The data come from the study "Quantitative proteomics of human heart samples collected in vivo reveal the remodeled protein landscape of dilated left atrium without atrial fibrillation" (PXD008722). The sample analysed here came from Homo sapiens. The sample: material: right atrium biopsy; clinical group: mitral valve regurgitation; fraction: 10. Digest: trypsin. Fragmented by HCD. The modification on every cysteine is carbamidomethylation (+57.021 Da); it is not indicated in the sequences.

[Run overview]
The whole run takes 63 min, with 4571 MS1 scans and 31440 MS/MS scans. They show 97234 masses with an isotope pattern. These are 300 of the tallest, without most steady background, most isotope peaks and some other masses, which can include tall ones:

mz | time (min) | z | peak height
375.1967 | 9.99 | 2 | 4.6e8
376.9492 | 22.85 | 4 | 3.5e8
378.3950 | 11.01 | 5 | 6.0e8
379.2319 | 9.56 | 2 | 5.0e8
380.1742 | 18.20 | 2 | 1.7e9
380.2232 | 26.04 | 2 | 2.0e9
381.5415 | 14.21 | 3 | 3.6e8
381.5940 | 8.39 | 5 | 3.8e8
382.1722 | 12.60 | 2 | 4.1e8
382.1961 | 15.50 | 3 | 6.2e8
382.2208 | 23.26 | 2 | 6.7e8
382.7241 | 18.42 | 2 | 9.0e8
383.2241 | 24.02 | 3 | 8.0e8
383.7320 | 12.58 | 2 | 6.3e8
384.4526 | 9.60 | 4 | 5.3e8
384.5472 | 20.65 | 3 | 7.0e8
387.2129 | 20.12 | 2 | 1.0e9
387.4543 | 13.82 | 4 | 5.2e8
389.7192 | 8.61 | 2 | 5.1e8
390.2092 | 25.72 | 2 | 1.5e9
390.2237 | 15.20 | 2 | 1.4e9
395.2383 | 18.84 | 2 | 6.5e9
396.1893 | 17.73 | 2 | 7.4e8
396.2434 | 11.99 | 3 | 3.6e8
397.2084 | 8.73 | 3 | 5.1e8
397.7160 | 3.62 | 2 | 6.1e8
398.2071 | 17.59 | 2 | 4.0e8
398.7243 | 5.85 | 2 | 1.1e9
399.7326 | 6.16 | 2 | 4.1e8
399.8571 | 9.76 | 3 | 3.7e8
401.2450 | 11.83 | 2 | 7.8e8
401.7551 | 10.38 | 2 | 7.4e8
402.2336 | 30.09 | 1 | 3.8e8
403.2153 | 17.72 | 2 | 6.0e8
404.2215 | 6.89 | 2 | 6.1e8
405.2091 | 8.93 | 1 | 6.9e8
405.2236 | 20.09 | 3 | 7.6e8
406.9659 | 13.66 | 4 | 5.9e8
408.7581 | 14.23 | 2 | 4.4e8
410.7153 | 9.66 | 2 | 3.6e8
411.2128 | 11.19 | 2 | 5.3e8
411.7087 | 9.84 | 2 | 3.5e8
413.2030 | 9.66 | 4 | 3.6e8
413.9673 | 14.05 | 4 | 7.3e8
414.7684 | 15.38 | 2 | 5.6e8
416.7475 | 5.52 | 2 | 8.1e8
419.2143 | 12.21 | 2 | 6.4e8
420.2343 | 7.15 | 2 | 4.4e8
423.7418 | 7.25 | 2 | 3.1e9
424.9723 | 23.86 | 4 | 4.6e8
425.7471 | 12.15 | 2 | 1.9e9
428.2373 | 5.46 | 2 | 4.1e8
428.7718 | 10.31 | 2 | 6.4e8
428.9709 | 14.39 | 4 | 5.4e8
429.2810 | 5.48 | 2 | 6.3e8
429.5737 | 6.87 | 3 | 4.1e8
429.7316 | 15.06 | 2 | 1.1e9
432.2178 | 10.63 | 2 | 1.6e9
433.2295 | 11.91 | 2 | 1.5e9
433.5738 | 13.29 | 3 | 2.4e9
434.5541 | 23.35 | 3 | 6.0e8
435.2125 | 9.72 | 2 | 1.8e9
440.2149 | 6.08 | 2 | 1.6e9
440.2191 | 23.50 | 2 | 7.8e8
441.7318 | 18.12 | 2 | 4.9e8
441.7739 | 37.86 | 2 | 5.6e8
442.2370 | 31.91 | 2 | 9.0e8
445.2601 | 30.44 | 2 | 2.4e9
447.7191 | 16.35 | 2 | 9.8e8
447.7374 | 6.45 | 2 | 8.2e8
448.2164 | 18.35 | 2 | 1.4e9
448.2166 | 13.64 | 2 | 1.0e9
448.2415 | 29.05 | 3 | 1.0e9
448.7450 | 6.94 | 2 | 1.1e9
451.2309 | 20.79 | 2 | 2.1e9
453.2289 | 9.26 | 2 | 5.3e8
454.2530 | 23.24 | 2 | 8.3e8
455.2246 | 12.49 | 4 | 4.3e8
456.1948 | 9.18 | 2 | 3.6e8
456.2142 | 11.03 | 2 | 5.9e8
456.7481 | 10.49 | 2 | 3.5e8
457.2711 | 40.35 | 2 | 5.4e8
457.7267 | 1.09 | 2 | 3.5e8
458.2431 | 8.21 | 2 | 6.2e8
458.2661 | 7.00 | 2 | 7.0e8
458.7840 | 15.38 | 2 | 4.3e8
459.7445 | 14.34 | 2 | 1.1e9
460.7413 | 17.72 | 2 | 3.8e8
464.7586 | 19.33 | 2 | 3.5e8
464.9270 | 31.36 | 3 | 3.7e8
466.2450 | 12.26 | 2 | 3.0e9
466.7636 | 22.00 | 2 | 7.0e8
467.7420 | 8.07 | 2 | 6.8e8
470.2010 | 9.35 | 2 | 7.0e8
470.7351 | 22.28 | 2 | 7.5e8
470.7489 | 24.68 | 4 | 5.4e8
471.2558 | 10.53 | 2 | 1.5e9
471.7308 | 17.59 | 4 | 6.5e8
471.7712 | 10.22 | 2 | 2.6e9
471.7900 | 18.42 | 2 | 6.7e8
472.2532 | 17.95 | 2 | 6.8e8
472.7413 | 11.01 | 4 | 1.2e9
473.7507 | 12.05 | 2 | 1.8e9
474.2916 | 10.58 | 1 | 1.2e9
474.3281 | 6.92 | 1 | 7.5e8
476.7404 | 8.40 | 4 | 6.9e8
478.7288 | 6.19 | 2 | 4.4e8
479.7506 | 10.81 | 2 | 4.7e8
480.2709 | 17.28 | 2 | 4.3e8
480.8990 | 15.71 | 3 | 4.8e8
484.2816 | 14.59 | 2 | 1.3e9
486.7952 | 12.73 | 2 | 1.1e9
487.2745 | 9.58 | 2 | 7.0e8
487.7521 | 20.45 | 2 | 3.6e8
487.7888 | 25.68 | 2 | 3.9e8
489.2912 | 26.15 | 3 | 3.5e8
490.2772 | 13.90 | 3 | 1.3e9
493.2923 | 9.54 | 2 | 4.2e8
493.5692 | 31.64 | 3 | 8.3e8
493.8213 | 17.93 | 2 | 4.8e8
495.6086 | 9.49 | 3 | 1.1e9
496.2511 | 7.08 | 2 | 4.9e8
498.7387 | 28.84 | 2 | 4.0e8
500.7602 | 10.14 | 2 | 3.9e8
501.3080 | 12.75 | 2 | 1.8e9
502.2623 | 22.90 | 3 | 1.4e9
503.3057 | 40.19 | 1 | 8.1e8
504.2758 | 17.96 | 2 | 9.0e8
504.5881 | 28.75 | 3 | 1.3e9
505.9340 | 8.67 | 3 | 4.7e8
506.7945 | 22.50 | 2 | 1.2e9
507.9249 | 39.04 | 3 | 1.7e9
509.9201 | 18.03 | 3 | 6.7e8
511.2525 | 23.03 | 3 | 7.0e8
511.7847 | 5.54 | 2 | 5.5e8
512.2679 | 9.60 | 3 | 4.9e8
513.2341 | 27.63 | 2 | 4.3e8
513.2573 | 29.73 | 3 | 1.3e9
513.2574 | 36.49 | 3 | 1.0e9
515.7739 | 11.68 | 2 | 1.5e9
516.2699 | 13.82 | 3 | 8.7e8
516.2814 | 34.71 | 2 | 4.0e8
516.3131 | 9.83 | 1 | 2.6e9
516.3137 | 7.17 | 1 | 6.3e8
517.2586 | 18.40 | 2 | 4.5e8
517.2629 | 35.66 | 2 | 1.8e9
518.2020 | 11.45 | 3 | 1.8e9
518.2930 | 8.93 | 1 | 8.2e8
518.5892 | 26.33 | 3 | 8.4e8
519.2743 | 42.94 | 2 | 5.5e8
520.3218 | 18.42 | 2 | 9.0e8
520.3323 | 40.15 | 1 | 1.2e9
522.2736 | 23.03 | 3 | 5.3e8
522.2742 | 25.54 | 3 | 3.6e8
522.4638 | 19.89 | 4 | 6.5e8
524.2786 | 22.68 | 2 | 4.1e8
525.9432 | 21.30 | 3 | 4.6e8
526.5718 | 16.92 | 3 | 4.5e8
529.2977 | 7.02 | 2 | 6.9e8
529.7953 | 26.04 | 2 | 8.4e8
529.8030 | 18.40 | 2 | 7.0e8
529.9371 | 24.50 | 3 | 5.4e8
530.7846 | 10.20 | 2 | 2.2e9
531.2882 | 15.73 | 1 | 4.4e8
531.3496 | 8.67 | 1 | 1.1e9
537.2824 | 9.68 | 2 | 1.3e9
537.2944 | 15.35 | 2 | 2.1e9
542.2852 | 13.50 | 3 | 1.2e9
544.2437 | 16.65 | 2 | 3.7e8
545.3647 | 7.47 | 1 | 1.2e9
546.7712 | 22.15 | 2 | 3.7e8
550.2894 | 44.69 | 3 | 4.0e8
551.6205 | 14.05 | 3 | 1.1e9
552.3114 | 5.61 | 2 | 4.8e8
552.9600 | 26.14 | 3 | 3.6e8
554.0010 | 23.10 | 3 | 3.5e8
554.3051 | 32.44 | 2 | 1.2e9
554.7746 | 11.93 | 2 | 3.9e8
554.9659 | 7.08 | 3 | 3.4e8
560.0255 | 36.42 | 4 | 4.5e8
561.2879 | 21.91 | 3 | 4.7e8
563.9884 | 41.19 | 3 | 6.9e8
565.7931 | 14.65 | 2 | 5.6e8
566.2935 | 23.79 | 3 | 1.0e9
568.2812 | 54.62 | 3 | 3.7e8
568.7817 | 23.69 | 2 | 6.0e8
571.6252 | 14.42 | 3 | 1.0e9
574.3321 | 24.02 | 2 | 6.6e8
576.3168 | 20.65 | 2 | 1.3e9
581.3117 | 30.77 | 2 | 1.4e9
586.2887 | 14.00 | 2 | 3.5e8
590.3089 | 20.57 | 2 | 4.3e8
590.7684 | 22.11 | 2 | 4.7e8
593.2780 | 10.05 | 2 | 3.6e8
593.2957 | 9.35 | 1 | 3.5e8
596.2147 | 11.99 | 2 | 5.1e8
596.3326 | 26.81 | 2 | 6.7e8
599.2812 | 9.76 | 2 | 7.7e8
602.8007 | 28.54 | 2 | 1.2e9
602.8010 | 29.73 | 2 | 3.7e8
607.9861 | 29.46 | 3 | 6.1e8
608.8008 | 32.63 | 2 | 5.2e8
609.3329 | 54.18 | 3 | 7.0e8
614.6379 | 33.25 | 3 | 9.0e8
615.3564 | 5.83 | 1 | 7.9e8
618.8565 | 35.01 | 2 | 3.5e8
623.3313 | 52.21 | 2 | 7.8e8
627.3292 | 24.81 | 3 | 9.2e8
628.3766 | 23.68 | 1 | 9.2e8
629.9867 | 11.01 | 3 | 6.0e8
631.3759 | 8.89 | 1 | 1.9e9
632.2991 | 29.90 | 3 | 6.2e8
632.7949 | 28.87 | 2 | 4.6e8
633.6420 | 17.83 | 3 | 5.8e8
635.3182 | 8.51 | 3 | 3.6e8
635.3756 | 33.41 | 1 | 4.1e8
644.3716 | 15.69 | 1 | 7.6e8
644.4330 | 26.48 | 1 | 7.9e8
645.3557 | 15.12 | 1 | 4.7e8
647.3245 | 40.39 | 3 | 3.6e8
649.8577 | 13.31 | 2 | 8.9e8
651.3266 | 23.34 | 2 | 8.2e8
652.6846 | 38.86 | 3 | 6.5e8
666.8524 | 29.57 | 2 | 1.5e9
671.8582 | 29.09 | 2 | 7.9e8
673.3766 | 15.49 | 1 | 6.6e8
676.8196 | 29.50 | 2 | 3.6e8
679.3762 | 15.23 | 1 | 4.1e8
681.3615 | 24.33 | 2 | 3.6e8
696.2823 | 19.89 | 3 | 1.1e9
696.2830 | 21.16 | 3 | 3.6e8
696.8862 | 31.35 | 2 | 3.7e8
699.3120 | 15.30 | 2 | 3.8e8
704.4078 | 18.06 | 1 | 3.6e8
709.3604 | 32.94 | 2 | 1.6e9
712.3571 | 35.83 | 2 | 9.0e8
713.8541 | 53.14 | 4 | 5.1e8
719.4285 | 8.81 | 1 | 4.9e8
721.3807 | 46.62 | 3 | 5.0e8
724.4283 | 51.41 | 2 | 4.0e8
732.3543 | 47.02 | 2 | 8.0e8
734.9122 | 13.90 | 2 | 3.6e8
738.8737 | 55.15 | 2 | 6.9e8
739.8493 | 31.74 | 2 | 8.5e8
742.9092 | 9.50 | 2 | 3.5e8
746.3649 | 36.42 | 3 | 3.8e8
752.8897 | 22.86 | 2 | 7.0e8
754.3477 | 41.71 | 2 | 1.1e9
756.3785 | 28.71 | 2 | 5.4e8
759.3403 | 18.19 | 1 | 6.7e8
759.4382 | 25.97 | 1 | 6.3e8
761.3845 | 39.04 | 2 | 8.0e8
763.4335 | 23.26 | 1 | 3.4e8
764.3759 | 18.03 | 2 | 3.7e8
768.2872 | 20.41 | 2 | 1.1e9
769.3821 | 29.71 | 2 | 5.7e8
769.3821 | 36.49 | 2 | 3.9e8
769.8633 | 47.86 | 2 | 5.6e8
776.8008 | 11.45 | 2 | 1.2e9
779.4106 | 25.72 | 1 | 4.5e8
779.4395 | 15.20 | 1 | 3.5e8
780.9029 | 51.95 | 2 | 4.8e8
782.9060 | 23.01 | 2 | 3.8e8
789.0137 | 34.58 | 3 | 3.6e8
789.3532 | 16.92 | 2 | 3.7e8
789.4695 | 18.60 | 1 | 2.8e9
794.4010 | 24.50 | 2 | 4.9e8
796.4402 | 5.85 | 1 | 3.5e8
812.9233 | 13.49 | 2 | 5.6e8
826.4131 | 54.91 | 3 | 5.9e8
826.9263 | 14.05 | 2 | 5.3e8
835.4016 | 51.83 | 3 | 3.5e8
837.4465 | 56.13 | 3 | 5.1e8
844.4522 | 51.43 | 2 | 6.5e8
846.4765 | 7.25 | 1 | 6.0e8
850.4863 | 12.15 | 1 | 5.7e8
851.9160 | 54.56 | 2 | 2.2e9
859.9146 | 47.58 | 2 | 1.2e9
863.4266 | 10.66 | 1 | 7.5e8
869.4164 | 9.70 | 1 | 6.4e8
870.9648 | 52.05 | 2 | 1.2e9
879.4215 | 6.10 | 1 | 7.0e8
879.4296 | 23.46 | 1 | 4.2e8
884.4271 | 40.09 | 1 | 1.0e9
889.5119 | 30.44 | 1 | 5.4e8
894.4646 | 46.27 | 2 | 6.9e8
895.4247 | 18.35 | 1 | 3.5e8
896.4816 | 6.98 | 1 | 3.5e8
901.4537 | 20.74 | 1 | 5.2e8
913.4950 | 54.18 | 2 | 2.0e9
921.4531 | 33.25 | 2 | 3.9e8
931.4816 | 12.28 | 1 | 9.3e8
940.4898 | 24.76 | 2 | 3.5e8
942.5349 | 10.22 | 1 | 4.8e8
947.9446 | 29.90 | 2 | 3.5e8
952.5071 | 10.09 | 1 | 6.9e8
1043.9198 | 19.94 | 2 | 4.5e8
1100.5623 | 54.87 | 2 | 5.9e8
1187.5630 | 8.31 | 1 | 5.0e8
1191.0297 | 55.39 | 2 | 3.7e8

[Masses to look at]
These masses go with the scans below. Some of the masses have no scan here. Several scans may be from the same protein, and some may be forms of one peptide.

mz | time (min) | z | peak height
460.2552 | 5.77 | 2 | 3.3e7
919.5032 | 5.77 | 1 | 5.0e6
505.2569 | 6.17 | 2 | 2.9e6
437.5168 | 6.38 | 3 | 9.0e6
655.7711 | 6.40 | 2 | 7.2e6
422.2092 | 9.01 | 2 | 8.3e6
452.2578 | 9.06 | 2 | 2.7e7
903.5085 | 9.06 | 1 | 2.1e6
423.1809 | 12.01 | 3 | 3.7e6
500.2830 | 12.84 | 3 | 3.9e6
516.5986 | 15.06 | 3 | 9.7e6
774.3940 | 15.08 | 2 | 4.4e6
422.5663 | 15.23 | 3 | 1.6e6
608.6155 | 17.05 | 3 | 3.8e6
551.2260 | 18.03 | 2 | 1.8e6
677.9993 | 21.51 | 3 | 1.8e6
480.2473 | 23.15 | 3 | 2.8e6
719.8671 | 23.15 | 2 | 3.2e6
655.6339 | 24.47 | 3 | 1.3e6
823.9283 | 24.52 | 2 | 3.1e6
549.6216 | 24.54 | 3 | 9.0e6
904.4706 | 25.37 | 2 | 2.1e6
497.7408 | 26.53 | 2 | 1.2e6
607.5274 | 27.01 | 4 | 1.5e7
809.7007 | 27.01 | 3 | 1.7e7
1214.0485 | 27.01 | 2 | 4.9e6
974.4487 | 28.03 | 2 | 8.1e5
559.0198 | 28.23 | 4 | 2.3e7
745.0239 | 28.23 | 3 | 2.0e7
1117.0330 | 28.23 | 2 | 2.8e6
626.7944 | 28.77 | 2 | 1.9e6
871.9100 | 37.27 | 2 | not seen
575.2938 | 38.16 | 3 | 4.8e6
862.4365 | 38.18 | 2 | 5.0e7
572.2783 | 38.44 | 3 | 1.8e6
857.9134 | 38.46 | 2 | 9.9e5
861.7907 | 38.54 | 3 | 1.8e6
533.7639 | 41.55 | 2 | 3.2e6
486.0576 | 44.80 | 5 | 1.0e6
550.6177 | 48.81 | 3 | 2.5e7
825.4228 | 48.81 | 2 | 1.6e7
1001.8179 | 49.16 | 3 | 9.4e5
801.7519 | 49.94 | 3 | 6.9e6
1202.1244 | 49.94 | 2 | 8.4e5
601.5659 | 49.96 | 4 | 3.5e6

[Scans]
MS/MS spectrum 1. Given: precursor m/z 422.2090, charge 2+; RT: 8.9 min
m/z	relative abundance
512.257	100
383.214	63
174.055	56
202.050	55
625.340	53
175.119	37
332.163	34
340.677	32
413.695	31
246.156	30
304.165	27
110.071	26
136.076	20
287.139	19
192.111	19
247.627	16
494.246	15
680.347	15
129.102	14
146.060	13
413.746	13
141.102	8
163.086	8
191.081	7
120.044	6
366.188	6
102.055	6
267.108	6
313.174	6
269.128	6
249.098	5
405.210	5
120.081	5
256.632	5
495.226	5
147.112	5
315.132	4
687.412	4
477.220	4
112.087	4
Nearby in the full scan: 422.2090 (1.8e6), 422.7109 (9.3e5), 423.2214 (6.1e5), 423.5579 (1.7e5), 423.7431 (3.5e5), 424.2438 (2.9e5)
Peak identities: nothing assigned
Rank 1: unassigned

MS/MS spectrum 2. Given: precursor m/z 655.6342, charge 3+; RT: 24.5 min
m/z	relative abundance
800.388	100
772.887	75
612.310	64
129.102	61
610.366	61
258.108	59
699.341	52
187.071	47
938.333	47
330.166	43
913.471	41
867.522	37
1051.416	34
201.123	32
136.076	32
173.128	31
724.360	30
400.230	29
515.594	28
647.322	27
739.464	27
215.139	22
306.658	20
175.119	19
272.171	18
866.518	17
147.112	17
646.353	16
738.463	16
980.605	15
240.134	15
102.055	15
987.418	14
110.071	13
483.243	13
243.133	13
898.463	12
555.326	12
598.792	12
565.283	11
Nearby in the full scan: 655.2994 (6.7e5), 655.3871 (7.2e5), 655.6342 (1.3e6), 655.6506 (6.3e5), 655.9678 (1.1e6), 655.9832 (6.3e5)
Peak identities: 175.119: y1; 272.171: y2; 400.230: y3; 612.310: y5; 306.658: y5^2; 699.341: y6; 800.388: y7; 913.471: y8; 938.333: b9; 1051.416: b10; 987.418: b10-64; 102.055: immonium E
Rank 1: KM(ox)GSCDGEGLLTSPDQPR as its M+1 isotope
How sure: highly likely
Protein: Transforming acidic coiled-coil-containing protein 2 (TACC2, O95359)

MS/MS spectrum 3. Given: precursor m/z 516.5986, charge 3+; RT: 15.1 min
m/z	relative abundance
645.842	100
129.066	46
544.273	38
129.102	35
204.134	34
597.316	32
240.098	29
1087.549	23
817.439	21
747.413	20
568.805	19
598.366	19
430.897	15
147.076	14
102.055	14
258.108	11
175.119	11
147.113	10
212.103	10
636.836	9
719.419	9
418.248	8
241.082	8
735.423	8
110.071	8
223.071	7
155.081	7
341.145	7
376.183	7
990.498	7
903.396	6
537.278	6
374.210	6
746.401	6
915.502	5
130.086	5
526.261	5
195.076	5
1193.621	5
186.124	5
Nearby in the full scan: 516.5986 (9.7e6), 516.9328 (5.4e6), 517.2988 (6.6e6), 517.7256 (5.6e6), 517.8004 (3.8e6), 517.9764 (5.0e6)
Peak identities: 147.113: y1; 204.134: y2; 376.183: y4; 544.273: y6; 568.805: y11^2; 1193.621: y12; 597.316: y12^2; 645.842: y13^2; 430.897: y13^3; 258.108: b2; 129.102: y1-18; 130.086: y1-17; 186.124: y2-18; 526.261: y6-18; 636.836: y13-18^2; 240.098: b2-18; 241.082: b2-17; 102.055: a1; 129.066: internal-AG; 155.081: internal-PG; 341.145: internal-PAGD; 537.278: internal-PGPER
Rank 1: EQPGPERPIPAGDGK
How sure: almost certain
Protein: Transforming acidic coiled-coil-containing protein 2 (TACC2, O95359)

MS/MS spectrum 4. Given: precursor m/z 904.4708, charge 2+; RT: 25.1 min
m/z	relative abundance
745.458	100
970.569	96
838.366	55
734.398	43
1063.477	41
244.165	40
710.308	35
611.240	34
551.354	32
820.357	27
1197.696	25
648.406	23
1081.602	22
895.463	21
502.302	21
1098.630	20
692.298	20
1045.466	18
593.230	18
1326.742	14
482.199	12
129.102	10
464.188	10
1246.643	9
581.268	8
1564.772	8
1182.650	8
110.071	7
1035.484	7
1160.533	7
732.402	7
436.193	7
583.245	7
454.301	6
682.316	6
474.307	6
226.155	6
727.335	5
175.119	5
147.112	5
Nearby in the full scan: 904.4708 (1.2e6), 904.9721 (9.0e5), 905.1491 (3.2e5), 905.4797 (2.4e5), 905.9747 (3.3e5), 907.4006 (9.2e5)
Peak identities: 147.112: y1; 244.165: y2; 454.301: y4; 551.354: y5; 648.406: y6; 745.458: y7; 970.569: y10; 1098.630: y11; 1197.696: y12; 1326.742: y13; 732.402: y14^2; 482.199: b4; 611.240: b5; 710.308: b6; 838.366: b7; 1063.477: b10; 1160.533: b11; 1564.772: b15; 129.102: y1-18; 226.155: y2-18; 1081.602: y11-17; 464.188: b4-18; 593.230: b5-18; 692.298: b6-18; 820.357: b7-18; 1045.466: b10-18; 583.245: a5; 682.316: a6; 1035.484: a10; 895.463: prec-18^2; 502.302: internal-PPPPL; 110.071: immonium H
Rank 1: EQSHEVQPGAPPPPLPK
How sure: almost certain
Protein: Transforming acidic coiled-coil-containing protein 2 (TACC2, O95359)

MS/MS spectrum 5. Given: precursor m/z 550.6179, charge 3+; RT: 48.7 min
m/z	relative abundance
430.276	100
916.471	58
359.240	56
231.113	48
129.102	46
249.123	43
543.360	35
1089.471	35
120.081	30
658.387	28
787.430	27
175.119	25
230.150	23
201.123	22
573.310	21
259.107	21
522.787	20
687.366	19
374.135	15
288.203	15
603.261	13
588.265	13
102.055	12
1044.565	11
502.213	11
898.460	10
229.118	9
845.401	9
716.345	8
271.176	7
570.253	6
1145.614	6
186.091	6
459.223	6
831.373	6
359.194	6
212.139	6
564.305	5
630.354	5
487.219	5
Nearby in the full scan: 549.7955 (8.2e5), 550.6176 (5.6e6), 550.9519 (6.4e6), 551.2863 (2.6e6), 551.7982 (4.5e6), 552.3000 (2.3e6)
Peak identities: 175.119: y1; 288.203: y2; 359.240: y3; 430.276: y4; 543.360: y5; 658.387: y6; 787.430: y7; 916.471: y8; 1044.565: y9; 522.787: y9^2; 1145.614: y10; 573.310: y10^2; 687.366: y12^2; 271.176: y2-17; 898.460: y8-18; 564.305: y10-18^2; 259.107: b2-18; 374.135: b3-18; 487.219: b4-18; 588.265: b5-18; 845.401: b7-18; 1089.471: b9-18; 102.055: a1; 249.123: a2; 201.123: internal-DL-28; 212.139: internal-TK-18; 229.118: internal-DL; 230.150: internal-TK; 359.194: internal-TKE; 502.213: internal-KEED; 120.081: immonium F
Rank 1: EFDLTKEEDLAALR
How sure: almost certain
Protein: Dynamin-like GTPase OPA1, mitochondrial (OPA1, O60313)

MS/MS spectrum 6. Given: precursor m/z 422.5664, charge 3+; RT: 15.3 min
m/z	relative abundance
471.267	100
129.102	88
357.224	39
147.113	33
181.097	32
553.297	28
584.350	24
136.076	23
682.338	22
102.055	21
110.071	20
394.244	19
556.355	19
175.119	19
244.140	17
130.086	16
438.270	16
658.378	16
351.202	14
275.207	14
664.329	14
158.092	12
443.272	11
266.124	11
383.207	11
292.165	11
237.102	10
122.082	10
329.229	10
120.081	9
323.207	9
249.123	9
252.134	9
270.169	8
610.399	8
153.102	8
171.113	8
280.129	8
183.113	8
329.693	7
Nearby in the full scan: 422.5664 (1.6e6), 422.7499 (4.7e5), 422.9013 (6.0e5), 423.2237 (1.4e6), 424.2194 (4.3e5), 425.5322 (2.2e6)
Peak identities: 147.113: y1; 275.207: y2; 438.270: y3; 553.297: y4; 682.338: y5; 244.140: b2; 357.224: b3; 471.267: b4; 584.350: b5; 129.102: y1-18; 130.086: y1-17; 664.329: y5-18; 329.229: a3; 443.272: a4; 556.355: a5; 292.165: internal-YK; 102.055: immonium E; 136.076: immonium Y
Rank 1: RSLNLEDYKK
How sure: almost certain
Protein: RNA polymerase-associated protein RTF1 homolog (RTF1, Q92541)

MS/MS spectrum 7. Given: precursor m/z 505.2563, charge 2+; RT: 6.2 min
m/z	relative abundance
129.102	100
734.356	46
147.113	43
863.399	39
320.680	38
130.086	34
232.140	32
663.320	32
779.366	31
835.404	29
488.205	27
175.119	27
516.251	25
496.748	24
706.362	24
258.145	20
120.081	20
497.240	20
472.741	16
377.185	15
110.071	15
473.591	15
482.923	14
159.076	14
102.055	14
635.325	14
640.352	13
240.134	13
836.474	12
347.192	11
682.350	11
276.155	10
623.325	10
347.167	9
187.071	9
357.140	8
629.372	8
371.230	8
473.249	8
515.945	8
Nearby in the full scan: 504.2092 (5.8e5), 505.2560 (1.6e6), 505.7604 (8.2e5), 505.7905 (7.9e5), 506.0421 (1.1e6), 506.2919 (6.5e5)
Peak identities: 147.113: y1; 276.155: y2; 347.192: y3; 516.251: b5; 663.320: b6; 734.356: b7; 863.399: b8; 129.102: y1-18; 130.086: y1-17; 258.145: y2-18; 635.325: a6; 706.362: a7; 835.404: a8; 102.055: immonium E; 120.081: immonium F
Rank 1: SRSNAFAEK
How sure: almost certain
Protein: Lysocardiolipin acyltransferase 1 (LCLAT1, Q6UWP7)

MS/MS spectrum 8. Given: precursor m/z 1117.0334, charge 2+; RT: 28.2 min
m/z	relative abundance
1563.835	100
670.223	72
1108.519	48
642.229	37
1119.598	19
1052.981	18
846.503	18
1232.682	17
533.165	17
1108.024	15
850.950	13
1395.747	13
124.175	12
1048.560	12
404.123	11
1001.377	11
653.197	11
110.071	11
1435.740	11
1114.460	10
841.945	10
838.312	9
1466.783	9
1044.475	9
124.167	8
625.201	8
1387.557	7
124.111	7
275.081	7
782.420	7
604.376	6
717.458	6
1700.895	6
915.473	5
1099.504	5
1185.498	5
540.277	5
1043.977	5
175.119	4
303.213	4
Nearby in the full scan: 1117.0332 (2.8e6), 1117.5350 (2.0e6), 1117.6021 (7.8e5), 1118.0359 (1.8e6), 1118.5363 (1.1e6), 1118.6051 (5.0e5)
Peak identities: 303.213: y2; 604.376: y5; 717.458: y6; 846.503: y7; 1048.560: y9; 1119.598: y10; 1232.682: y11; 1395.747: y12; 1466.783: y13; 1563.835: y14; 782.420: y14^2; 1700.895: y15; 850.950: y15^2; 915.473: y16^2; 275.081: b2; 404.123: b3; 533.165: b4; 670.223: b5; 838.312: b7; 1001.377: b8; 1114.460: b9; 1185.498: b10; 1387.557: b12; 1043.977: b18^2; 841.945: y15-18^2; 653.197: b5-17; 642.229: a5; 1108.024: prec-18^2; 1108.519: prec-17^2; 110.071: immonium H; 1044.475: b18^2 M+1
Rank 1: CNEEHPAYLASDEITTVRK
How sure: almost certain
Protein: Dynamin-like GTPase OPA1, mitochondrial (OPA1, O60313)

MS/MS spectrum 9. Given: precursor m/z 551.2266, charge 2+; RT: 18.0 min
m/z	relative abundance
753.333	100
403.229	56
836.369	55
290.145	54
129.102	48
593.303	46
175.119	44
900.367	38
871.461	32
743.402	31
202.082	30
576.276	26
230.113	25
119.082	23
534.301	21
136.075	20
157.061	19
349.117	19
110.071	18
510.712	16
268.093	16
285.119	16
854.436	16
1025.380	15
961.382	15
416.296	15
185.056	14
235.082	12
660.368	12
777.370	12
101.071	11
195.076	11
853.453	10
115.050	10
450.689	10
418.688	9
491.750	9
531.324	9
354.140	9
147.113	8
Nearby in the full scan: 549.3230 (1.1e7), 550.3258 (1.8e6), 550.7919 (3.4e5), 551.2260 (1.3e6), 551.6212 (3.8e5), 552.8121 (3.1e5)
Peak identities: 290.145: y2; 403.229: y3; 593.303: y4; 753.333: y5; 900.367: y6; 450.689: y6^2; 202.082: b2; 349.117: b3; 576.276: y4-17; 836.369: y6-64; 418.688: y6-64^2; 185.056: b2-17; 285.119: b3-64
Rank 1: SNM(ox)CW(kyn)LRD
How sure: highly likely
Protein: Mitochondrial-processing peptidase subunit beta (PMPCB, O75439)

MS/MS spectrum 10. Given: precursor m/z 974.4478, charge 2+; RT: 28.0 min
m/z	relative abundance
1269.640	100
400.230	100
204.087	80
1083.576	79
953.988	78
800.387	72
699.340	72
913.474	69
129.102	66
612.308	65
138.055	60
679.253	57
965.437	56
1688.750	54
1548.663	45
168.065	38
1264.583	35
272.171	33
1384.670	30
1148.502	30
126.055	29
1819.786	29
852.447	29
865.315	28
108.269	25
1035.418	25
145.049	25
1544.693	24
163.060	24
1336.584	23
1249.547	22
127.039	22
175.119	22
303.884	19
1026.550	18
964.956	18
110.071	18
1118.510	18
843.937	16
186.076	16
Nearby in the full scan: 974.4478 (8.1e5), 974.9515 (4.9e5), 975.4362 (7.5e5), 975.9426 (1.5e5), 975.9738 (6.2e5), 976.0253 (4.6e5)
Peak identities: 175.119: y1; 272.171: y2; 400.230: y3; 612.308: y5; 699.340: y6; 800.387: y7; 913.474: y8; 1026.550: y9; 1083.576: y10; 1269.640: y12; 1384.670: y13; 1544.693: y14; 1688.750: y16; 1819.786: y17; 679.253: b6; 865.315: b8; 1035.418: b10; 1148.502: b11; 1249.547: b12; 1336.584: b13; 1548.663: b15; 965.437: prec-18^2
Rank 1: KMGSCDGEGLLTSPDQPR
How sure: almost certain
Protein: Transforming acidic coiled-coil-containing protein 2 (TACC2, O95359)

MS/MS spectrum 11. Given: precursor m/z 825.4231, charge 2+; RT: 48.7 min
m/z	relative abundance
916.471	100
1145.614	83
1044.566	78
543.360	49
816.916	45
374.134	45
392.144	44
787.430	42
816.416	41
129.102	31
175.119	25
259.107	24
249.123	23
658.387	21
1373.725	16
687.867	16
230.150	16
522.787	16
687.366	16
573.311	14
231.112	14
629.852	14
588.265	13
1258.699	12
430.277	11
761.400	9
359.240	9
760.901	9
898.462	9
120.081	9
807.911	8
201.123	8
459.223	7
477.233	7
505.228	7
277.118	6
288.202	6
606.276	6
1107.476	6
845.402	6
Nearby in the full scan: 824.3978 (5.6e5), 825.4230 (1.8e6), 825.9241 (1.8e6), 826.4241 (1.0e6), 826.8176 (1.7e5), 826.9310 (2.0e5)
The same neutral mass as scan 5, at another charge and at about the same time. Shared peaks include scan 5's y6, y7, y8, y9, y9^2, y10, y10^2 and y12^2.
Peak identities: 175.119: y1; 288.202: y2; 359.240: y3; 430.277: y4; 543.360: y5; 658.387: y6; 787.430: y7; 916.471: y8; 1044.566: y9; 522.787: y9^2; 1145.614: y10; 573.311: y10^2; 1258.699: y11; 629.852: y11^2; 1373.725: y12; 687.366: y12^2; 760.901: y13^2; 277.118: b2; 392.144: b3; 505.228: b4; 606.276: b5; 1107.476: b9; 898.462: y8-18; 259.107: b2-18; 374.134: b3-18; 588.265: b5-18; 845.402: b7-18; 249.123: a2; 477.233: a4; 816.416: prec-18^2; 230.150: internal-TK; 120.081: immonium F; 687.867: y12^2 M+1; 761.400: y13^2 M+1; 816.916: prec-18^2 M+1
Rank 1: EFDLTKEEDLAALR
How sure: almost certain
Protein: Dynamin-like GTPase OPA1, mitochondrial (OPA1, O60313)

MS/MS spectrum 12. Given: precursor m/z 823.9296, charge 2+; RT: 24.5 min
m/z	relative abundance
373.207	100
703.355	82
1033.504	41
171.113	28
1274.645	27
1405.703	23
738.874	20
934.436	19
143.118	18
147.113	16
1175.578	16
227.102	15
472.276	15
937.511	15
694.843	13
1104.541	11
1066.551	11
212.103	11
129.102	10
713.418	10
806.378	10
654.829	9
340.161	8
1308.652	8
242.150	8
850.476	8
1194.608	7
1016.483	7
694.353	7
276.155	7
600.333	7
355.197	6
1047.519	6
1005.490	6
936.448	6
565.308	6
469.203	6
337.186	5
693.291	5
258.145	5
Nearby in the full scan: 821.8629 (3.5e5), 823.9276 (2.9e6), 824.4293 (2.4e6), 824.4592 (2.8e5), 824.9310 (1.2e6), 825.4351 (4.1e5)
Peak identities: 147.113: y1; 276.155: y2; 373.207: y3; 472.276: y4; 600.333: y5; 713.418: y6; 850.476: y7; 937.511: y8; 1066.551: y9; 1194.608: y10; 1308.652: y11; 654.829: y11^2; 1405.703: y12; 703.355: y12^2; 738.874: y13^2; 171.113: b2; 242.150: b3; 934.436: b9; 1047.519: b10; 1175.578: b11; 1274.645: b12; 129.102: y1-18; 258.145: y2-18; 355.197: y3-18; 694.353: y12-18^2; 694.843: y12-17^2; 143.118: a2; 212.103: internal-PN; 227.102: internal-PE; 340.161: internal-PNQ; 469.203: internal-PNQE; 693.291: internal-PNQESH
Rank 1: GLAPNQESHLQVPEK
How sure: almost certain
Protein: Transforming acidic coiled-coil-containing protein 2 (TACC2, O95359)

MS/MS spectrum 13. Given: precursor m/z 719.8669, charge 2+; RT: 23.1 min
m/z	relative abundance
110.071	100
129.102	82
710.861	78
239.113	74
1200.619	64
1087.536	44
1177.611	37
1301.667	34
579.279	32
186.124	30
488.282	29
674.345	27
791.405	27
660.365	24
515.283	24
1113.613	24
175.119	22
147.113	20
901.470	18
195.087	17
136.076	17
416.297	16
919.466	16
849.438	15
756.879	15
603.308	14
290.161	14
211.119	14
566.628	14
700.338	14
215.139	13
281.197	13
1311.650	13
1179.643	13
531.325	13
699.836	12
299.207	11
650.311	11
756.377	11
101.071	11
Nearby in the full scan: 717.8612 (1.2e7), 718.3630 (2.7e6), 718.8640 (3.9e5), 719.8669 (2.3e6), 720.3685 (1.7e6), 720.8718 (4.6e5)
Peak identities: 147.113: y1; 488.282: y5; 603.308: y6; 674.345: y7; 901.470: y9; 1087.536: y11; 1200.619: y12; 1301.667: y13; 239.113: b2; 129.102: y1-18; 299.207: y3-18; 211.119: a2; 710.861: prec-18^2; 215.139: internal-TL; 110.071: immonium H
Rank 1: HTLGENIADNGGLK
How sure: almost certain
Protein: Endothelin-converting enzyme 1 (ECE1, P42892)

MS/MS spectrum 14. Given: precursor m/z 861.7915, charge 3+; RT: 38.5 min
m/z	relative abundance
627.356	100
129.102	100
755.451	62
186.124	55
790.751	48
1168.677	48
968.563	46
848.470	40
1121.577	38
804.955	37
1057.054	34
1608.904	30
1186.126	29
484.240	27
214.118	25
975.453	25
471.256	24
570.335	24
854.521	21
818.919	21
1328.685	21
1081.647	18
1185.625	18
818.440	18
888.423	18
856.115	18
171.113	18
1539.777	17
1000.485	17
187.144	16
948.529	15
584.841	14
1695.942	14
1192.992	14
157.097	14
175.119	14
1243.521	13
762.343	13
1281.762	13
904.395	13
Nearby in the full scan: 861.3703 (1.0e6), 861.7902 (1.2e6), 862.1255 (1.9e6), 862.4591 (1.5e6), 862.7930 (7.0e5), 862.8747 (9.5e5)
Peak identities: 175.119: y1; 570.335: y5; 627.356: y6; 755.451: y7; 854.521: y8; 968.563: y9; 1081.647: y10; 1168.677: y11; 584.841: y11^2; 1281.762: y12; 1608.904: y15; 804.955: y15^2; 1695.942: y16; 848.470: y16^2; 948.529: y18^2; 1057.054: y20^2; 1121.577: y21^2; 1185.625: y22^2; 790.751: y22^3; 214.118: b2; 471.256: b4; 888.423: b8; 975.453: b9; 186.124: a2; 856.115: prec-17^3; 171.113: internal-GL; 1186.126: y22^2 M+1
Rank 1: NVKEGCTVSPETISLNVKGPGLQR
How sure: almost certain
Protein: Dynamin-like GTPase OPA1, mitochondrial (OPA1, O60313)

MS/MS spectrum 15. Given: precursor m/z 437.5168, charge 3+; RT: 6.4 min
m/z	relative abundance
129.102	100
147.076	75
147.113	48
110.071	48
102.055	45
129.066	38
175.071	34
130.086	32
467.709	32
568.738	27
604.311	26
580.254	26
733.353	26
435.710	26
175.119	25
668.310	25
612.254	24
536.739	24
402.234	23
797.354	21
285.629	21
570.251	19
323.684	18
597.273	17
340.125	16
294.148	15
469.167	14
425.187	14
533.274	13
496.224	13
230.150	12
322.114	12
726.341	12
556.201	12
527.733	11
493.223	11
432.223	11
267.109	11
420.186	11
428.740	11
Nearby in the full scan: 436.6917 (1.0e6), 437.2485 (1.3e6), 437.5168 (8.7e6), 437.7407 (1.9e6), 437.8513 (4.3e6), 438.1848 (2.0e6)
Peak identities: 147.113: y1; 294.148: y2; 425.187: y3; 496.224: y4; 597.273: y5; 668.310: y6; 797.354: y7; 467.709: y8^2; 568.738: y10^2; 612.254: y11^2; 175.071: b2; 129.102: y1-18; 130.086: y1-17; 230.150: y2-64; 533.274: y5-64; 604.311: y6-64; 733.353: y7-64; 435.710: y8-64^2; 536.739: y10-64^2; 580.254: y11-64^2; 147.076: a2; 267.109: internal-HE; 322.114: internal-SDH-18; 340.125: internal-SDH; 469.167: internal-SDHE; 102.055: immonium E; 110.071: immonium H
Rank 1: SSSDHEATAMM(ox)K
How sure: highly likely
Also possible: SSSDHEATAM(ox)MK [less likely]
Same sequence; the site is what is uncertain.
Protein: Outer mitochondrial transmembrane helix translocase (ATAD1, Q8NBU5)

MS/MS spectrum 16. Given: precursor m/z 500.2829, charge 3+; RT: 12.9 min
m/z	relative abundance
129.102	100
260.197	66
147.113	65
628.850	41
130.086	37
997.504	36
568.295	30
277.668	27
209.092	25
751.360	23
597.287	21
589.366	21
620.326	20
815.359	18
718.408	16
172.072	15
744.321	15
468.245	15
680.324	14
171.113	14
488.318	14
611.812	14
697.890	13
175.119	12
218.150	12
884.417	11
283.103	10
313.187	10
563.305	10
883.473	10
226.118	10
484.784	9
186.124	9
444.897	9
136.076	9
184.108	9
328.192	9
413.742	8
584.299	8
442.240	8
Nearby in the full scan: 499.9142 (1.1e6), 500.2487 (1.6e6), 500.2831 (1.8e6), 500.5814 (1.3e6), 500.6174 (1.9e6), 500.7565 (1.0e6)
Peak identities: 147.113: y1; 260.197: y2; 628.850: y10^2; 883.473: b7; 442.240: b7^2; 620.326: b10^2; 129.102: y1-18; 130.086: y1-17; 563.305: y9-18^2; 226.118: b2-17; 611.812: b10-17^2
Rank 1: NKIREQNLQDIK
How sure: highly likely
Protein: Alpha-adducin (ADD1, P35611)

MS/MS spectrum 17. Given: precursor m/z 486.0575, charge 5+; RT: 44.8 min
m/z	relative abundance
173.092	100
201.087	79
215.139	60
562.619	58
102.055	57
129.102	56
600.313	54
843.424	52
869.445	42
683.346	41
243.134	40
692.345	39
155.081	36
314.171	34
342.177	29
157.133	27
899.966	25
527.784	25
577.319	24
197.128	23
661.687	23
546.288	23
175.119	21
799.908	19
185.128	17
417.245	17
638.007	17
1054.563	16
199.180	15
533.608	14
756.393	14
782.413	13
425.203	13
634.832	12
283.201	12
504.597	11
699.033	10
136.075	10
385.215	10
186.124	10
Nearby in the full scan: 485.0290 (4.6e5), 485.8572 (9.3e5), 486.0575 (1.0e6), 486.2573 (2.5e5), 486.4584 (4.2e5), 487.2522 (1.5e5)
Peak identities: 175.119: y1; 417.245: y3; 546.288: y4; 683.346: y5; 342.177: y5^2; 782.413: y6; 869.445: y7; 1054.563: y9; 527.784: y9^2; 577.319: y10^2; 385.215: y10^3; 634.832: y11^2; 692.345: y12^2; 756.393: y13^2; 504.597: y13^3; 799.908: y14^2; 533.608: y14^3; 843.424: y15^2; 562.619: y15^3; 899.966: y16^2; 600.313: y16^3; 638.007: y17^3; 661.687: y18^3; 201.087: b2; 314.171: b3; 425.203: b4-18; 173.092: a2; 157.133: internal-AL-28; 185.128: internal-AL; 186.124: internal-GK; 215.139: internal-EL-28; 243.134: internal-EL; 102.055: immonium E
Rank 1: AELEALLSSKDDVGKSVHELER as its M+1 isotope
How sure: almost certain
Protein: Myosin-14 (MYH14, Q7Z406)

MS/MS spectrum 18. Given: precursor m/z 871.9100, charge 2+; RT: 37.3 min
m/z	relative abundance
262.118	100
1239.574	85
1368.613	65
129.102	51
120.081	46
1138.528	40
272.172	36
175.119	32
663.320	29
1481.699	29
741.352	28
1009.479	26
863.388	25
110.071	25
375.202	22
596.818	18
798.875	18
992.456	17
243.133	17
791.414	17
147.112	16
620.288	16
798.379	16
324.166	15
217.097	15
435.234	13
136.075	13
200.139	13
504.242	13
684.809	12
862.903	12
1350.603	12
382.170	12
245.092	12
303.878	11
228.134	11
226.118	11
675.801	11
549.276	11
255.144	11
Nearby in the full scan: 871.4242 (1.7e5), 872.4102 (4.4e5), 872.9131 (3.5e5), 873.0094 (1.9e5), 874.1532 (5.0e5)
Peak identities: 175.119: y1; 272.172: y2; 435.234: y3; 549.276: y4; 663.320: y5; 791.414: y6; 1009.479: y7; 1138.528: y8; 1239.574: y9; 620.288: y9^2; 1368.613: y10; 684.809: y10^2; 1481.699: y11; 741.352: y11^2; 798.379: y12^2; 262.118: b2; 375.202: b3; 504.242: b4; 255.144: y2-17; 992.456: y7-17; 1350.603: y10-18; 675.801: y10-18^2; 245.092: b2-17; 862.903: prec-18^2; 863.388: prec-17^2; 200.139: internal-NL-28; 228.134: internal-NL; 243.133: internal-LE; 120.081: immonium F; 136.075: immonium Y; 798.875: y12^2 M+1
Rank 1: FNLETEW(diox)KNNYPR
How sure: highly likely
Protein: Dynamin-like GTPase OPA1, mitochondrial (OPA1, O60313)

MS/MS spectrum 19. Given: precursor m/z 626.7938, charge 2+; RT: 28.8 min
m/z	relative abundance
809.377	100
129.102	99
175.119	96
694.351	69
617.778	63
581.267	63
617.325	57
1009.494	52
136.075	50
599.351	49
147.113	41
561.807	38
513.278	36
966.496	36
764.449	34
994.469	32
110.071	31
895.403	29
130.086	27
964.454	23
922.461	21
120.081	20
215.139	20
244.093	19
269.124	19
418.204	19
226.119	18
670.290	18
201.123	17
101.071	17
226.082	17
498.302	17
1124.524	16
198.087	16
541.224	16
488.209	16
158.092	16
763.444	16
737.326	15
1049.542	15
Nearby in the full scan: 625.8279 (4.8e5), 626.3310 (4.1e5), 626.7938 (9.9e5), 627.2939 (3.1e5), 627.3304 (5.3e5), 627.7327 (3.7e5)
Peak identities: 175.119: y1; 418.204: y3; 581.267: y4; 694.351: y5; 809.377: y6; 922.461: y7; 1009.494: y8; 1124.524: y9; 244.093: b2; 158.092: y1-17; 226.082: b2-18; 541.224: b5-18; 101.071: a1; 201.123: internal-SL; 136.075: immonium Y
Rank 1: QDSLDIYNER
How sure: almost certain
Protein: Striatin-interacting protein 2 (STRIP2, Q9ULQ0)

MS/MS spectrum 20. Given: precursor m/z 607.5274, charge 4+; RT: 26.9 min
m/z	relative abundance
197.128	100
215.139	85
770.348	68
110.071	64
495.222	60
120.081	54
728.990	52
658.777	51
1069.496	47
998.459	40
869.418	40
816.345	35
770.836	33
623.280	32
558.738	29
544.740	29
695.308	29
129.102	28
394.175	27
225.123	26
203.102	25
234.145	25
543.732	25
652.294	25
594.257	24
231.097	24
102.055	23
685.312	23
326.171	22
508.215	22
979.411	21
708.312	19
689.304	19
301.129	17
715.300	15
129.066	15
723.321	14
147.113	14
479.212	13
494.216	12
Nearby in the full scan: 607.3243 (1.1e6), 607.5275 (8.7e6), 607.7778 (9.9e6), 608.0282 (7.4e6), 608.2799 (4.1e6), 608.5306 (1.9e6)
Peak identities: 147.113: y1; 234.145: y2; 394.175: y3; 495.222: y4; 623.280: y5; 770.348: y6; 869.418: y7; 998.459: y8; 1069.496: y9; 685.312: y11^2; 652.294: y16^3; 695.308: y17^3; 728.990: y18^3; 129.102: y1-18; 225.123: b2-18; 326.171: b3-18; 770.836: b13-18^2; 102.055: a1; 215.139: a2; 203.102: internal-TE-28; 231.097: internal-TE; 301.129: internal-YH; 110.071: immonium H; 120.081: immonium F
Rank 1: ELTEEQGRDYHAEVFQTCSK
How sure: almost certain
Protein: Enoyl-CoA hydratase domain-containing protein 3, mitochondrial (ECHDC3, Q96DC8)

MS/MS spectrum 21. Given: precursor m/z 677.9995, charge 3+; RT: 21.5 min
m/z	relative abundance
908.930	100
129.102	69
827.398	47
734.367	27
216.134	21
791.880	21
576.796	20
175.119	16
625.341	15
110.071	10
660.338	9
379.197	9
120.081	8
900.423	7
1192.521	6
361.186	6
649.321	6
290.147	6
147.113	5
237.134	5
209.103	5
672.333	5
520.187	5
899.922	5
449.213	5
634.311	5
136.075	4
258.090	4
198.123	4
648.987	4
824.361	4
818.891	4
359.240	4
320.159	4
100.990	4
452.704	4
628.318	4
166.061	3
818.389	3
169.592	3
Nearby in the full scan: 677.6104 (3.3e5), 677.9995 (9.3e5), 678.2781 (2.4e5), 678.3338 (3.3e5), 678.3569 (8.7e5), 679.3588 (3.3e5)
Peak identities: 175.119: y1; 359.240: y3; 625.341: y5; 576.796: y10^2; 634.311: y11^2; 734.367: y13^2; 791.880: y14^2; 827.398: y15^2; 908.930: y16^2; 648.987: y17^3; 216.134: b2; 379.197: b3; 818.389: y15-18^2; 818.891: y15-17^2; 899.922: y16-18^2; 900.423: y16-17^2; 198.123: b2-18; 361.186: b3-18; 660.338: b6-18; 110.071: immonium H; 136.075: immonium Y; 649.321: y17^3 M+1
Rank 1: SKYADLSDAANRN(deam)HEALR
How sure: more likely than not
Also possible: SKYADLSDAAN(deam)RNHEALR [less likely]
Same sequence; the site is what is uncertain.
Protein: Peripherin (PRPH, P41219)

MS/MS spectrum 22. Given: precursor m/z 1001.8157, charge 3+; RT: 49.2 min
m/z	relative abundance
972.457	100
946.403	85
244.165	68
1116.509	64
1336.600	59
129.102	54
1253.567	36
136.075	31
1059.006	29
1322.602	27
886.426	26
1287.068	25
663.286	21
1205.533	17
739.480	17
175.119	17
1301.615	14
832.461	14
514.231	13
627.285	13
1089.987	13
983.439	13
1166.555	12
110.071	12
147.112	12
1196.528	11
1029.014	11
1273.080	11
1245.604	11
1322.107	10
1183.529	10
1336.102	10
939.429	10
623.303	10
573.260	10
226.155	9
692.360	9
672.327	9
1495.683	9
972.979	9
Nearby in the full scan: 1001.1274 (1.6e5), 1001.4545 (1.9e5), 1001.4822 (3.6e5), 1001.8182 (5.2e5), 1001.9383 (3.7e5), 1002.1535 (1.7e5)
Peak identities: 175.119: y1; 663.286: y5; 946.403: y8; 1116.509: y10; 1253.567: y11; 627.285: y11^2; 1495.683: y13; 1059.006: y18^2; 1301.615: y23^2; 573.260: b7; 672.327: b8; 886.426: b10; 1245.604: b13; 623.303: b13^2; 1029.014: b20^2; 110.071: immonium H; 136.075: immonium Y
Rank 1: GSGAKGDVVDPYVYVEIHGIPADCAEQR as its M+1 isotope
How sure: highly likely
Protein: Inactive phospholipase C-like protein 2 (PLCL2, Q9UPR0)

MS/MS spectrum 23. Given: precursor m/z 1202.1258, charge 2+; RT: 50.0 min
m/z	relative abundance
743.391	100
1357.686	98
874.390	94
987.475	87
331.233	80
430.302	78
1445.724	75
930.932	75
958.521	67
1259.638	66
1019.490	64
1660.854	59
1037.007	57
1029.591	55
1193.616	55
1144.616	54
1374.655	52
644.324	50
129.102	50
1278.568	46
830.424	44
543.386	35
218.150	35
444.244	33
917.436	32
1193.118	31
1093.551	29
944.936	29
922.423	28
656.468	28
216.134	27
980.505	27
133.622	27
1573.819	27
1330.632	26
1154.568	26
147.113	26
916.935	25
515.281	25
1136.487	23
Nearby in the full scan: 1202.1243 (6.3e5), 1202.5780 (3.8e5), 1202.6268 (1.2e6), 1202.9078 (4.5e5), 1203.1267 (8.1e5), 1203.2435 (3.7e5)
Peak identities: 147.113: y1; 218.150: y2; 331.233: y3; 430.302: y4; 543.386: y5; 656.468: y6; 1029.591: y10; 1445.724: y13; 1573.819: y14; 1660.854: y15; 980.505: y18^2; 216.134: b2; 444.244: b4; 515.281: b5; 644.324: b6; 743.391: b7; 830.424: b8; 958.521: b9; 1374.655: b12; 874.390: b16^2; 930.932: b17^2; 987.475: b18^2; 1037.007: b19^2; 1093.551: b20^2; 129.102: y1-18; 922.423: b17-17^2; 1193.118: prec-18^2; 1193.616: prec-17^2
Rank 1: SKLDAEVSKWDDSGNDIIVLAK
How sure: almost certain
Protein: Catenin alpha-1 (CTNNA1, P35221)

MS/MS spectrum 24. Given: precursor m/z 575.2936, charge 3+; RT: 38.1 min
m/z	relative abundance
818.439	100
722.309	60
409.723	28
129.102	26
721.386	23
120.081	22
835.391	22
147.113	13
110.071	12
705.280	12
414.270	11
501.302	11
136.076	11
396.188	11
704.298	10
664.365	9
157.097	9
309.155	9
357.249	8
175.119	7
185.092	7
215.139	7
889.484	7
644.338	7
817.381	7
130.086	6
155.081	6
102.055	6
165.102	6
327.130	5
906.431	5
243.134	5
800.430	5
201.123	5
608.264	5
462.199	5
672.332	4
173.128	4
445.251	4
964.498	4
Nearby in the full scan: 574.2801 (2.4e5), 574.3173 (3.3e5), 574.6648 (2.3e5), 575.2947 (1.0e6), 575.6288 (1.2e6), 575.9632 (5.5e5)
Peak identities: 147.113: y1; 357.249: y3; 414.270: y4; 501.302: y5; 664.365: y6; 721.386: y7; 818.439: y8; 409.723: y8^2; 889.484: y9; 185.092: b2; 396.188: b4; 608.264: b6; 722.309: b7; 835.391: b8; 906.431: b9; 129.102: y1-18; 130.086: y1-17; 800.430: y8-18; 704.298: b7-18; 705.280: b7-17; 817.381: b8-18; 157.097: a2; 155.081: internal-PG; 309.155: internal-PPN; 327.130: internal-NPD; 462.199: internal-PGYSG; 136.076: immonium Y
Rank 1: SPPNPDNIAPGYSGPLK
How sure: almost certain
Protein: Myozenin-2 (MYOZ2, Q9NPC6)

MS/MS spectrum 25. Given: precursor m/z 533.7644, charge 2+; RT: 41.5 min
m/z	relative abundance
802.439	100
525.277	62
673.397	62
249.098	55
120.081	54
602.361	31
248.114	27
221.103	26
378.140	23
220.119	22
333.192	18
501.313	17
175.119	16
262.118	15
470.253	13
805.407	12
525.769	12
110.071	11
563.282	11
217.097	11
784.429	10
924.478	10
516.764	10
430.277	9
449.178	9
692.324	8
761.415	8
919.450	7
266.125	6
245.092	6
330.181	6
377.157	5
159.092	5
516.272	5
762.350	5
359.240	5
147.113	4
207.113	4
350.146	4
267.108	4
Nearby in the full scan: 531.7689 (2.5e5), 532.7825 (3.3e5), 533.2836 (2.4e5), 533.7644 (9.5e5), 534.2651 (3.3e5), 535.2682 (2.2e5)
Compared with scan 18, this peptide measures about 676.29 Da lighter. Shared peaks include scan 18's b2. Shifted by that mass: scan 18's y7 to 333.192 (y2 here), y9 to 563.282 (y4 here), y10 to 692.324 (y5 here), y11 to 805.407 (y6 here).
Peak identities: 147.113: y1; 333.192: y2; 563.282: y4; 692.324: y5; 805.407: y6; 919.450: y7; 262.118: b2; 245.092: b2-17; 120.081: immonium F; 159.092: immonium W
Rank 1: FNLETEWK
How sure: almost certain
Protein: Dynamin-like GTPase OPA1, mitochondrial (OPA1, O60313)

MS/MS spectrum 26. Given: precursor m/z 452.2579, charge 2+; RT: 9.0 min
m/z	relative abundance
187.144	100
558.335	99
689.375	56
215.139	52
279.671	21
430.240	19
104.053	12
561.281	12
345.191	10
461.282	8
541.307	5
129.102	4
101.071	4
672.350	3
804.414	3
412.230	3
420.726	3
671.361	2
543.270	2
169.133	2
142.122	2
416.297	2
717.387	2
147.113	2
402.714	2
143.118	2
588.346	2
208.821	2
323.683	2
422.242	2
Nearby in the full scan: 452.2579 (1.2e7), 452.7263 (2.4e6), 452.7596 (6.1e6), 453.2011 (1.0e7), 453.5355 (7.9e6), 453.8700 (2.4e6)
Peak identities: 147.113: y1; 461.282: y4; 558.335: y5; 279.671: y5^2; 689.375: y6; 345.191: y6^2; 215.139: b2; 129.102: y1-18; 541.307: y5-17; 671.361: y6-18; 672.350: y6-17; 187.144: a2; 412.230: internal-PGTR; 104.053: immonium M
Rank 1: TIMPGTRK
How sure: almost certain
Protein: Four and a half LIM domains protein 2 (FHL2, Q14192)

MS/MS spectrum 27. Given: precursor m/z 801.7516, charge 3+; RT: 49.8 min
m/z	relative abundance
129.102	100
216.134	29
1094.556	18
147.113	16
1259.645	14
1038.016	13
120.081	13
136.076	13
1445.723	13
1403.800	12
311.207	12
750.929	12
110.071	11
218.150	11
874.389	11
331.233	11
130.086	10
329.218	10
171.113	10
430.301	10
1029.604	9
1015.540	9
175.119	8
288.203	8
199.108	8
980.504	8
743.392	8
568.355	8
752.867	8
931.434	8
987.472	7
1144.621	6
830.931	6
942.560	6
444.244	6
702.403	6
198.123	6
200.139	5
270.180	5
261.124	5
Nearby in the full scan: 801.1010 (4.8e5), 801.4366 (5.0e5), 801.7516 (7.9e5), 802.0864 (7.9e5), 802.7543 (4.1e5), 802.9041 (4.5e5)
The same neutral mass as scan 23, in a different charge state and at about the same time. Shared peaks include that scan's b16^2, b18^2, y1, y2, y3, y4, y13 and y18^2.
Peak identities: 147.113: y1; 218.150: y2; 331.233: y3; 430.301: y4; 942.560: y9; 1445.723: y13; 830.931: y15^2; 980.504: y18^2; 1038.016: y19^2; 1094.556: y20^2; 216.134: b2; 329.218: b3; 444.244: b4; 743.392: b7; 874.389: b16^2; 987.472: b18^2; 129.102: y1-18; 130.086: y1-17; 200.139: y2-18; 198.123: b2-18; 199.108: b2-17; 311.207: b3-18
Rank 1: SKLDAEVSKWDDSGNDIIVLAK
How sure: almost certain
Protein: Catenin alpha-1 (CTNNA1, P35221)

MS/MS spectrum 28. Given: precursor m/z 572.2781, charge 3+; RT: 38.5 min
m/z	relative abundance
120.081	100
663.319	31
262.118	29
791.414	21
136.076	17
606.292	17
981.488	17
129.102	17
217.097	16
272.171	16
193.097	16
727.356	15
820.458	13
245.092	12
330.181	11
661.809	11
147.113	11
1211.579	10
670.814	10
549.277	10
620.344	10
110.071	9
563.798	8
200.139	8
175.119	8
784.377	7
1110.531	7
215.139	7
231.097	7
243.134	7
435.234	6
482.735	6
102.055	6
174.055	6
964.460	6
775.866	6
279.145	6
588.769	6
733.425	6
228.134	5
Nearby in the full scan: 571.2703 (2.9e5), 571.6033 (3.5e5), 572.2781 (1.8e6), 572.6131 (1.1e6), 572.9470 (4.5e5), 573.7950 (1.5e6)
Relative to scan 18, this peptide measures about 27.99 Da lighter. Recurring here: scan 18's b2, y1, y2, y3, y4, y5 and y6. Moved by the same mass, divided by the ion's charge: that scan's y7 to 981.488, y8 to 1110.531, y9 to 1211.579, y9^2 to 606.292, y10^2 to 670.814.
Peak identities: 175.119: y1; 272.171: y2; 435.234: y3; 549.277: y4; 663.319: y5; 791.414: y6; 981.488: y7; 1110.531: y8; 1211.579: y9; 606.292: y9^2; 670.814: y10^2; 727.356: y11^2; 784.377: y12^2; 262.118: b2; 964.460: y7-17; 482.735: y7-17^2; 661.809: y10-18^2; 775.866: y12-17^2; 245.092: b2-17; 200.139: internal-NL-28; 215.139: internal-LE-28; 228.134: internal-NL; 231.097: internal-ET; 243.134: internal-LE; 102.055: immonium E; 120.081: immonium F; 136.076: immonium Y
Rank 1: FNLETEW(kyn)KNNYPR
How sure: highly likely
Protein: Dynamin-like GTPase OPA1, mitochondrial (OPA1, O60313)

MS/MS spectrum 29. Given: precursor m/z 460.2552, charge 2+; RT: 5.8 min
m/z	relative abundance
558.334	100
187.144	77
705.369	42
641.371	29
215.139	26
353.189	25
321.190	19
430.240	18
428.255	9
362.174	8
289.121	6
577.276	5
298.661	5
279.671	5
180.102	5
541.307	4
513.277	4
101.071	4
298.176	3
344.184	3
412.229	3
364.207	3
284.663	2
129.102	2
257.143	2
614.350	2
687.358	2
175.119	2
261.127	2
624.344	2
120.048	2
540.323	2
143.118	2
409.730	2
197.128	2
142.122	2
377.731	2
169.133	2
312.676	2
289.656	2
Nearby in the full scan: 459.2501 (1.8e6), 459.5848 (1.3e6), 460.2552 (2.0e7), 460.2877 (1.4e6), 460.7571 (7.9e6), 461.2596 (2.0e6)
Against scan 26, this peptide measures about 15.99 Da heavier. Shared peaks include scan 26's b2, y5 and y5^2. Shifted by that mass, divided by the ion's charge: scan 26's y6 to 705.369, y6^2 to 353.189.
Peak identities: 558.334: y5; 279.671: y5^2; 705.369: y6; 353.189: y6^2; 409.730: y7^2; 215.139: b2; 362.174: b3; 129.102: y1-18; 540.323: y5-18; 541.307: y5-17; 641.371: y6-64; 687.358: y6-18; 321.190: y6-64^2; 344.184: y6-18^2; 377.731: y7-64^2; 197.128: b2-18; 298.176: b3-64; 187.144: a2; 428.255: prec-64^2; 261.127: internal-IM(ox); 412.229: internal-PGTR
Rank 1: TIM(ox)PGTRK
How sure: highly likely
Protein: Four and a half LIM domains protein 2 (FHL2, Q14192)

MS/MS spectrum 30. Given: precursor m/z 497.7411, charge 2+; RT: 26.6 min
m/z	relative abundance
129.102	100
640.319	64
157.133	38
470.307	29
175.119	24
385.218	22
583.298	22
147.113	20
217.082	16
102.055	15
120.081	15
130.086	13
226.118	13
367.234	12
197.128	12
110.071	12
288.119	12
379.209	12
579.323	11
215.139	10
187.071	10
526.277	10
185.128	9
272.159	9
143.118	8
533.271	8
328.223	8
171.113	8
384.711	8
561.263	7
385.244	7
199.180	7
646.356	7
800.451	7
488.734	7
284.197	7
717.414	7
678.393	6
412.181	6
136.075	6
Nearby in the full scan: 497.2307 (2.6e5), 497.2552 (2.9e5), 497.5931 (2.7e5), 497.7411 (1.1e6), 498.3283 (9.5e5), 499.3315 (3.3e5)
Peak identities: 175.119: y1; 379.209: y3; 526.277: y4; 583.298: y5; 640.319: y6; 384.711: y7^2; 412.181: b4; 488.734: prec-18^2; 120.081: immonium F
Rank 1: (pyro)-QDKGGFGFR
How sure: almost certain
Protein: Eukaryotic translation initiation factor 4H (EIF4H, Q15056)

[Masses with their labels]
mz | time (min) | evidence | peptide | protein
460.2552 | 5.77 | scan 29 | TIM(ox)PGTRK | FHL2
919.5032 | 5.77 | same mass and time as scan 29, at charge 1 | TIM(ox)PGTRK | FHL2
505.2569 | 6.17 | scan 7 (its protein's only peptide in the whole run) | SRSNAFAEK | LCLAT1 (rests on one peptide)
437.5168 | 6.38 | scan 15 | SSSDHEATAMM(ox)K (site uncertain) | ATAD1
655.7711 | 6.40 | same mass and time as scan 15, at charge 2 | SSSDHEATAMM(ox)K (site uncertain) | ATAD1
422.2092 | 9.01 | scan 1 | not assigned | -
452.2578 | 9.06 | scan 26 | TIMPGTRK | FHL2
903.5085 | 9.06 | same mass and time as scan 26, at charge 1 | TIMPGTRK | FHL2
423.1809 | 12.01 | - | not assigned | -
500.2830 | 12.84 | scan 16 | NKIREQNLQDIK | ADD1
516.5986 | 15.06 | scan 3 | EQPGPERPIPAGDGK | TACC2
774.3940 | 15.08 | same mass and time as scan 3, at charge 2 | EQPGPERPIPAGDGK | TACC2
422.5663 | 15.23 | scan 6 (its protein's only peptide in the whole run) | RSLNLEDYKK | RTF1 (rests on one peptide)
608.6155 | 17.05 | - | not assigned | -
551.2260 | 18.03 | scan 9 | SNM(ox)CW(kyn)LRD | PMPCB
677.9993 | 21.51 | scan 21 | SKYADLSDAANRN(deam)HEALR (site uncertain) | PRPH
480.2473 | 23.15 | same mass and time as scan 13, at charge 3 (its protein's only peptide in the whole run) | HTLGENIADNGGLK | ECE1 (rests on one peptide)
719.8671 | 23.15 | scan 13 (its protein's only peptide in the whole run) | HTLGENIADNGGLK | ECE1 (rests on one peptide)
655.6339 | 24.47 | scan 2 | KM(ox)GSCDGEGLLTSPDQPR as its M+1 isotope | TACC2
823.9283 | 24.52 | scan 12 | GLAPNQESHLQVPEK | TACC2
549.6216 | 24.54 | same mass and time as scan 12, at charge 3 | GLAPNQESHLQVPEK | TACC2
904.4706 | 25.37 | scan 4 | EQSHEVQPGAPPPPLPK | TACC2
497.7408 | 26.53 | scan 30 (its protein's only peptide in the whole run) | (pyro)-QDKGGFGFR | EIF4H (rests on one peptide)
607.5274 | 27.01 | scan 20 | ELTEEQGRDYHAEVFQTCSK | ECHDC3
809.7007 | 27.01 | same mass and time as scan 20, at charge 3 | ELTEEQGRDYHAEVFQTCSK | ECHDC3
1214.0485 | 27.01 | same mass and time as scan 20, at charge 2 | ELTEEQGRDYHAEVFQTCSK | ECHDC3
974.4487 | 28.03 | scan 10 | KMGSCDGEGLLTSPDQPR | TACC2
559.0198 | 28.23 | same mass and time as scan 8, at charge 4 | CNEEHPAYLASDEITTVRK | OPA1
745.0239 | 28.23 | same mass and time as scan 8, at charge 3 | CNEEHPAYLASDEITTVRK | OPA1
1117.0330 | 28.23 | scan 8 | CNEEHPAYLASDEITTVRK | OPA1
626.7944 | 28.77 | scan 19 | QDSLDIYNER | STRIP2
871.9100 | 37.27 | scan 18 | FNLETEW(diox)KNNYPR | OPA1
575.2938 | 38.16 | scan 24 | SPPNPDNIAPGYSGPLK | MYOZ2
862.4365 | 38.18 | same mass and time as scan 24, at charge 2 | SPPNPDNIAPGYSGPLK | MYOZ2
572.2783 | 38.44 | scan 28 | FNLETEW(kyn)KNNYPR | OPA1
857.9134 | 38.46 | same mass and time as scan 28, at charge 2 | FNLETEW(kyn)KNNYPR | OPA1
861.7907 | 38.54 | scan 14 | NVKEGCTVSPETISLNVKGPGLQR | OPA1
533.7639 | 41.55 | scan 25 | FNLETEWK | OPA1
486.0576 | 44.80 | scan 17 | AELEALLSSKDDVGKSVHELER as its M+1 isotope | MYH14
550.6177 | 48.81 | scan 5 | EFDLTKEEDLAALR | OPA1
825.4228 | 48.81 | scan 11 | EFDLTKEEDLAALR | OPA1
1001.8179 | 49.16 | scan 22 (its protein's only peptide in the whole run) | GSGAKGDVVDPYVYVEIHGIPADCAEQR as its M+1 isotope | PLCL2 (rests on one peptide)
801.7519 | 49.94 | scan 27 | SKLDAEVSKWDDSGNDIIVLAK | CTNNA1
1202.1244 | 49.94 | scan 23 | SKLDAEVSKWDDSGNDIIVLAK | CTNNA1
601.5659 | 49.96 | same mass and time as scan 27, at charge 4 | SKLDAEVSKWDDSGNDIIVLAK | CTNNA1

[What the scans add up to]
- Scans 2, 3, 4, 10 and 12: 4 peptides of Transforming acidic coiled-coil-containing protein 2 (TACC2, O95359). These scans cover residues 521-537, 746-763, 1777-1791 and 2598-2612 of its 2948 residues.
- Scans 5, 8, 11, 14, 18, 25 and 28: 5 peptides of Dynamin-like GTPase OPA1, mitochondrial (OPA1, O60313). These scans cover residues 347-360, 370-393, 572-584 and 801-819 of its 960 residues.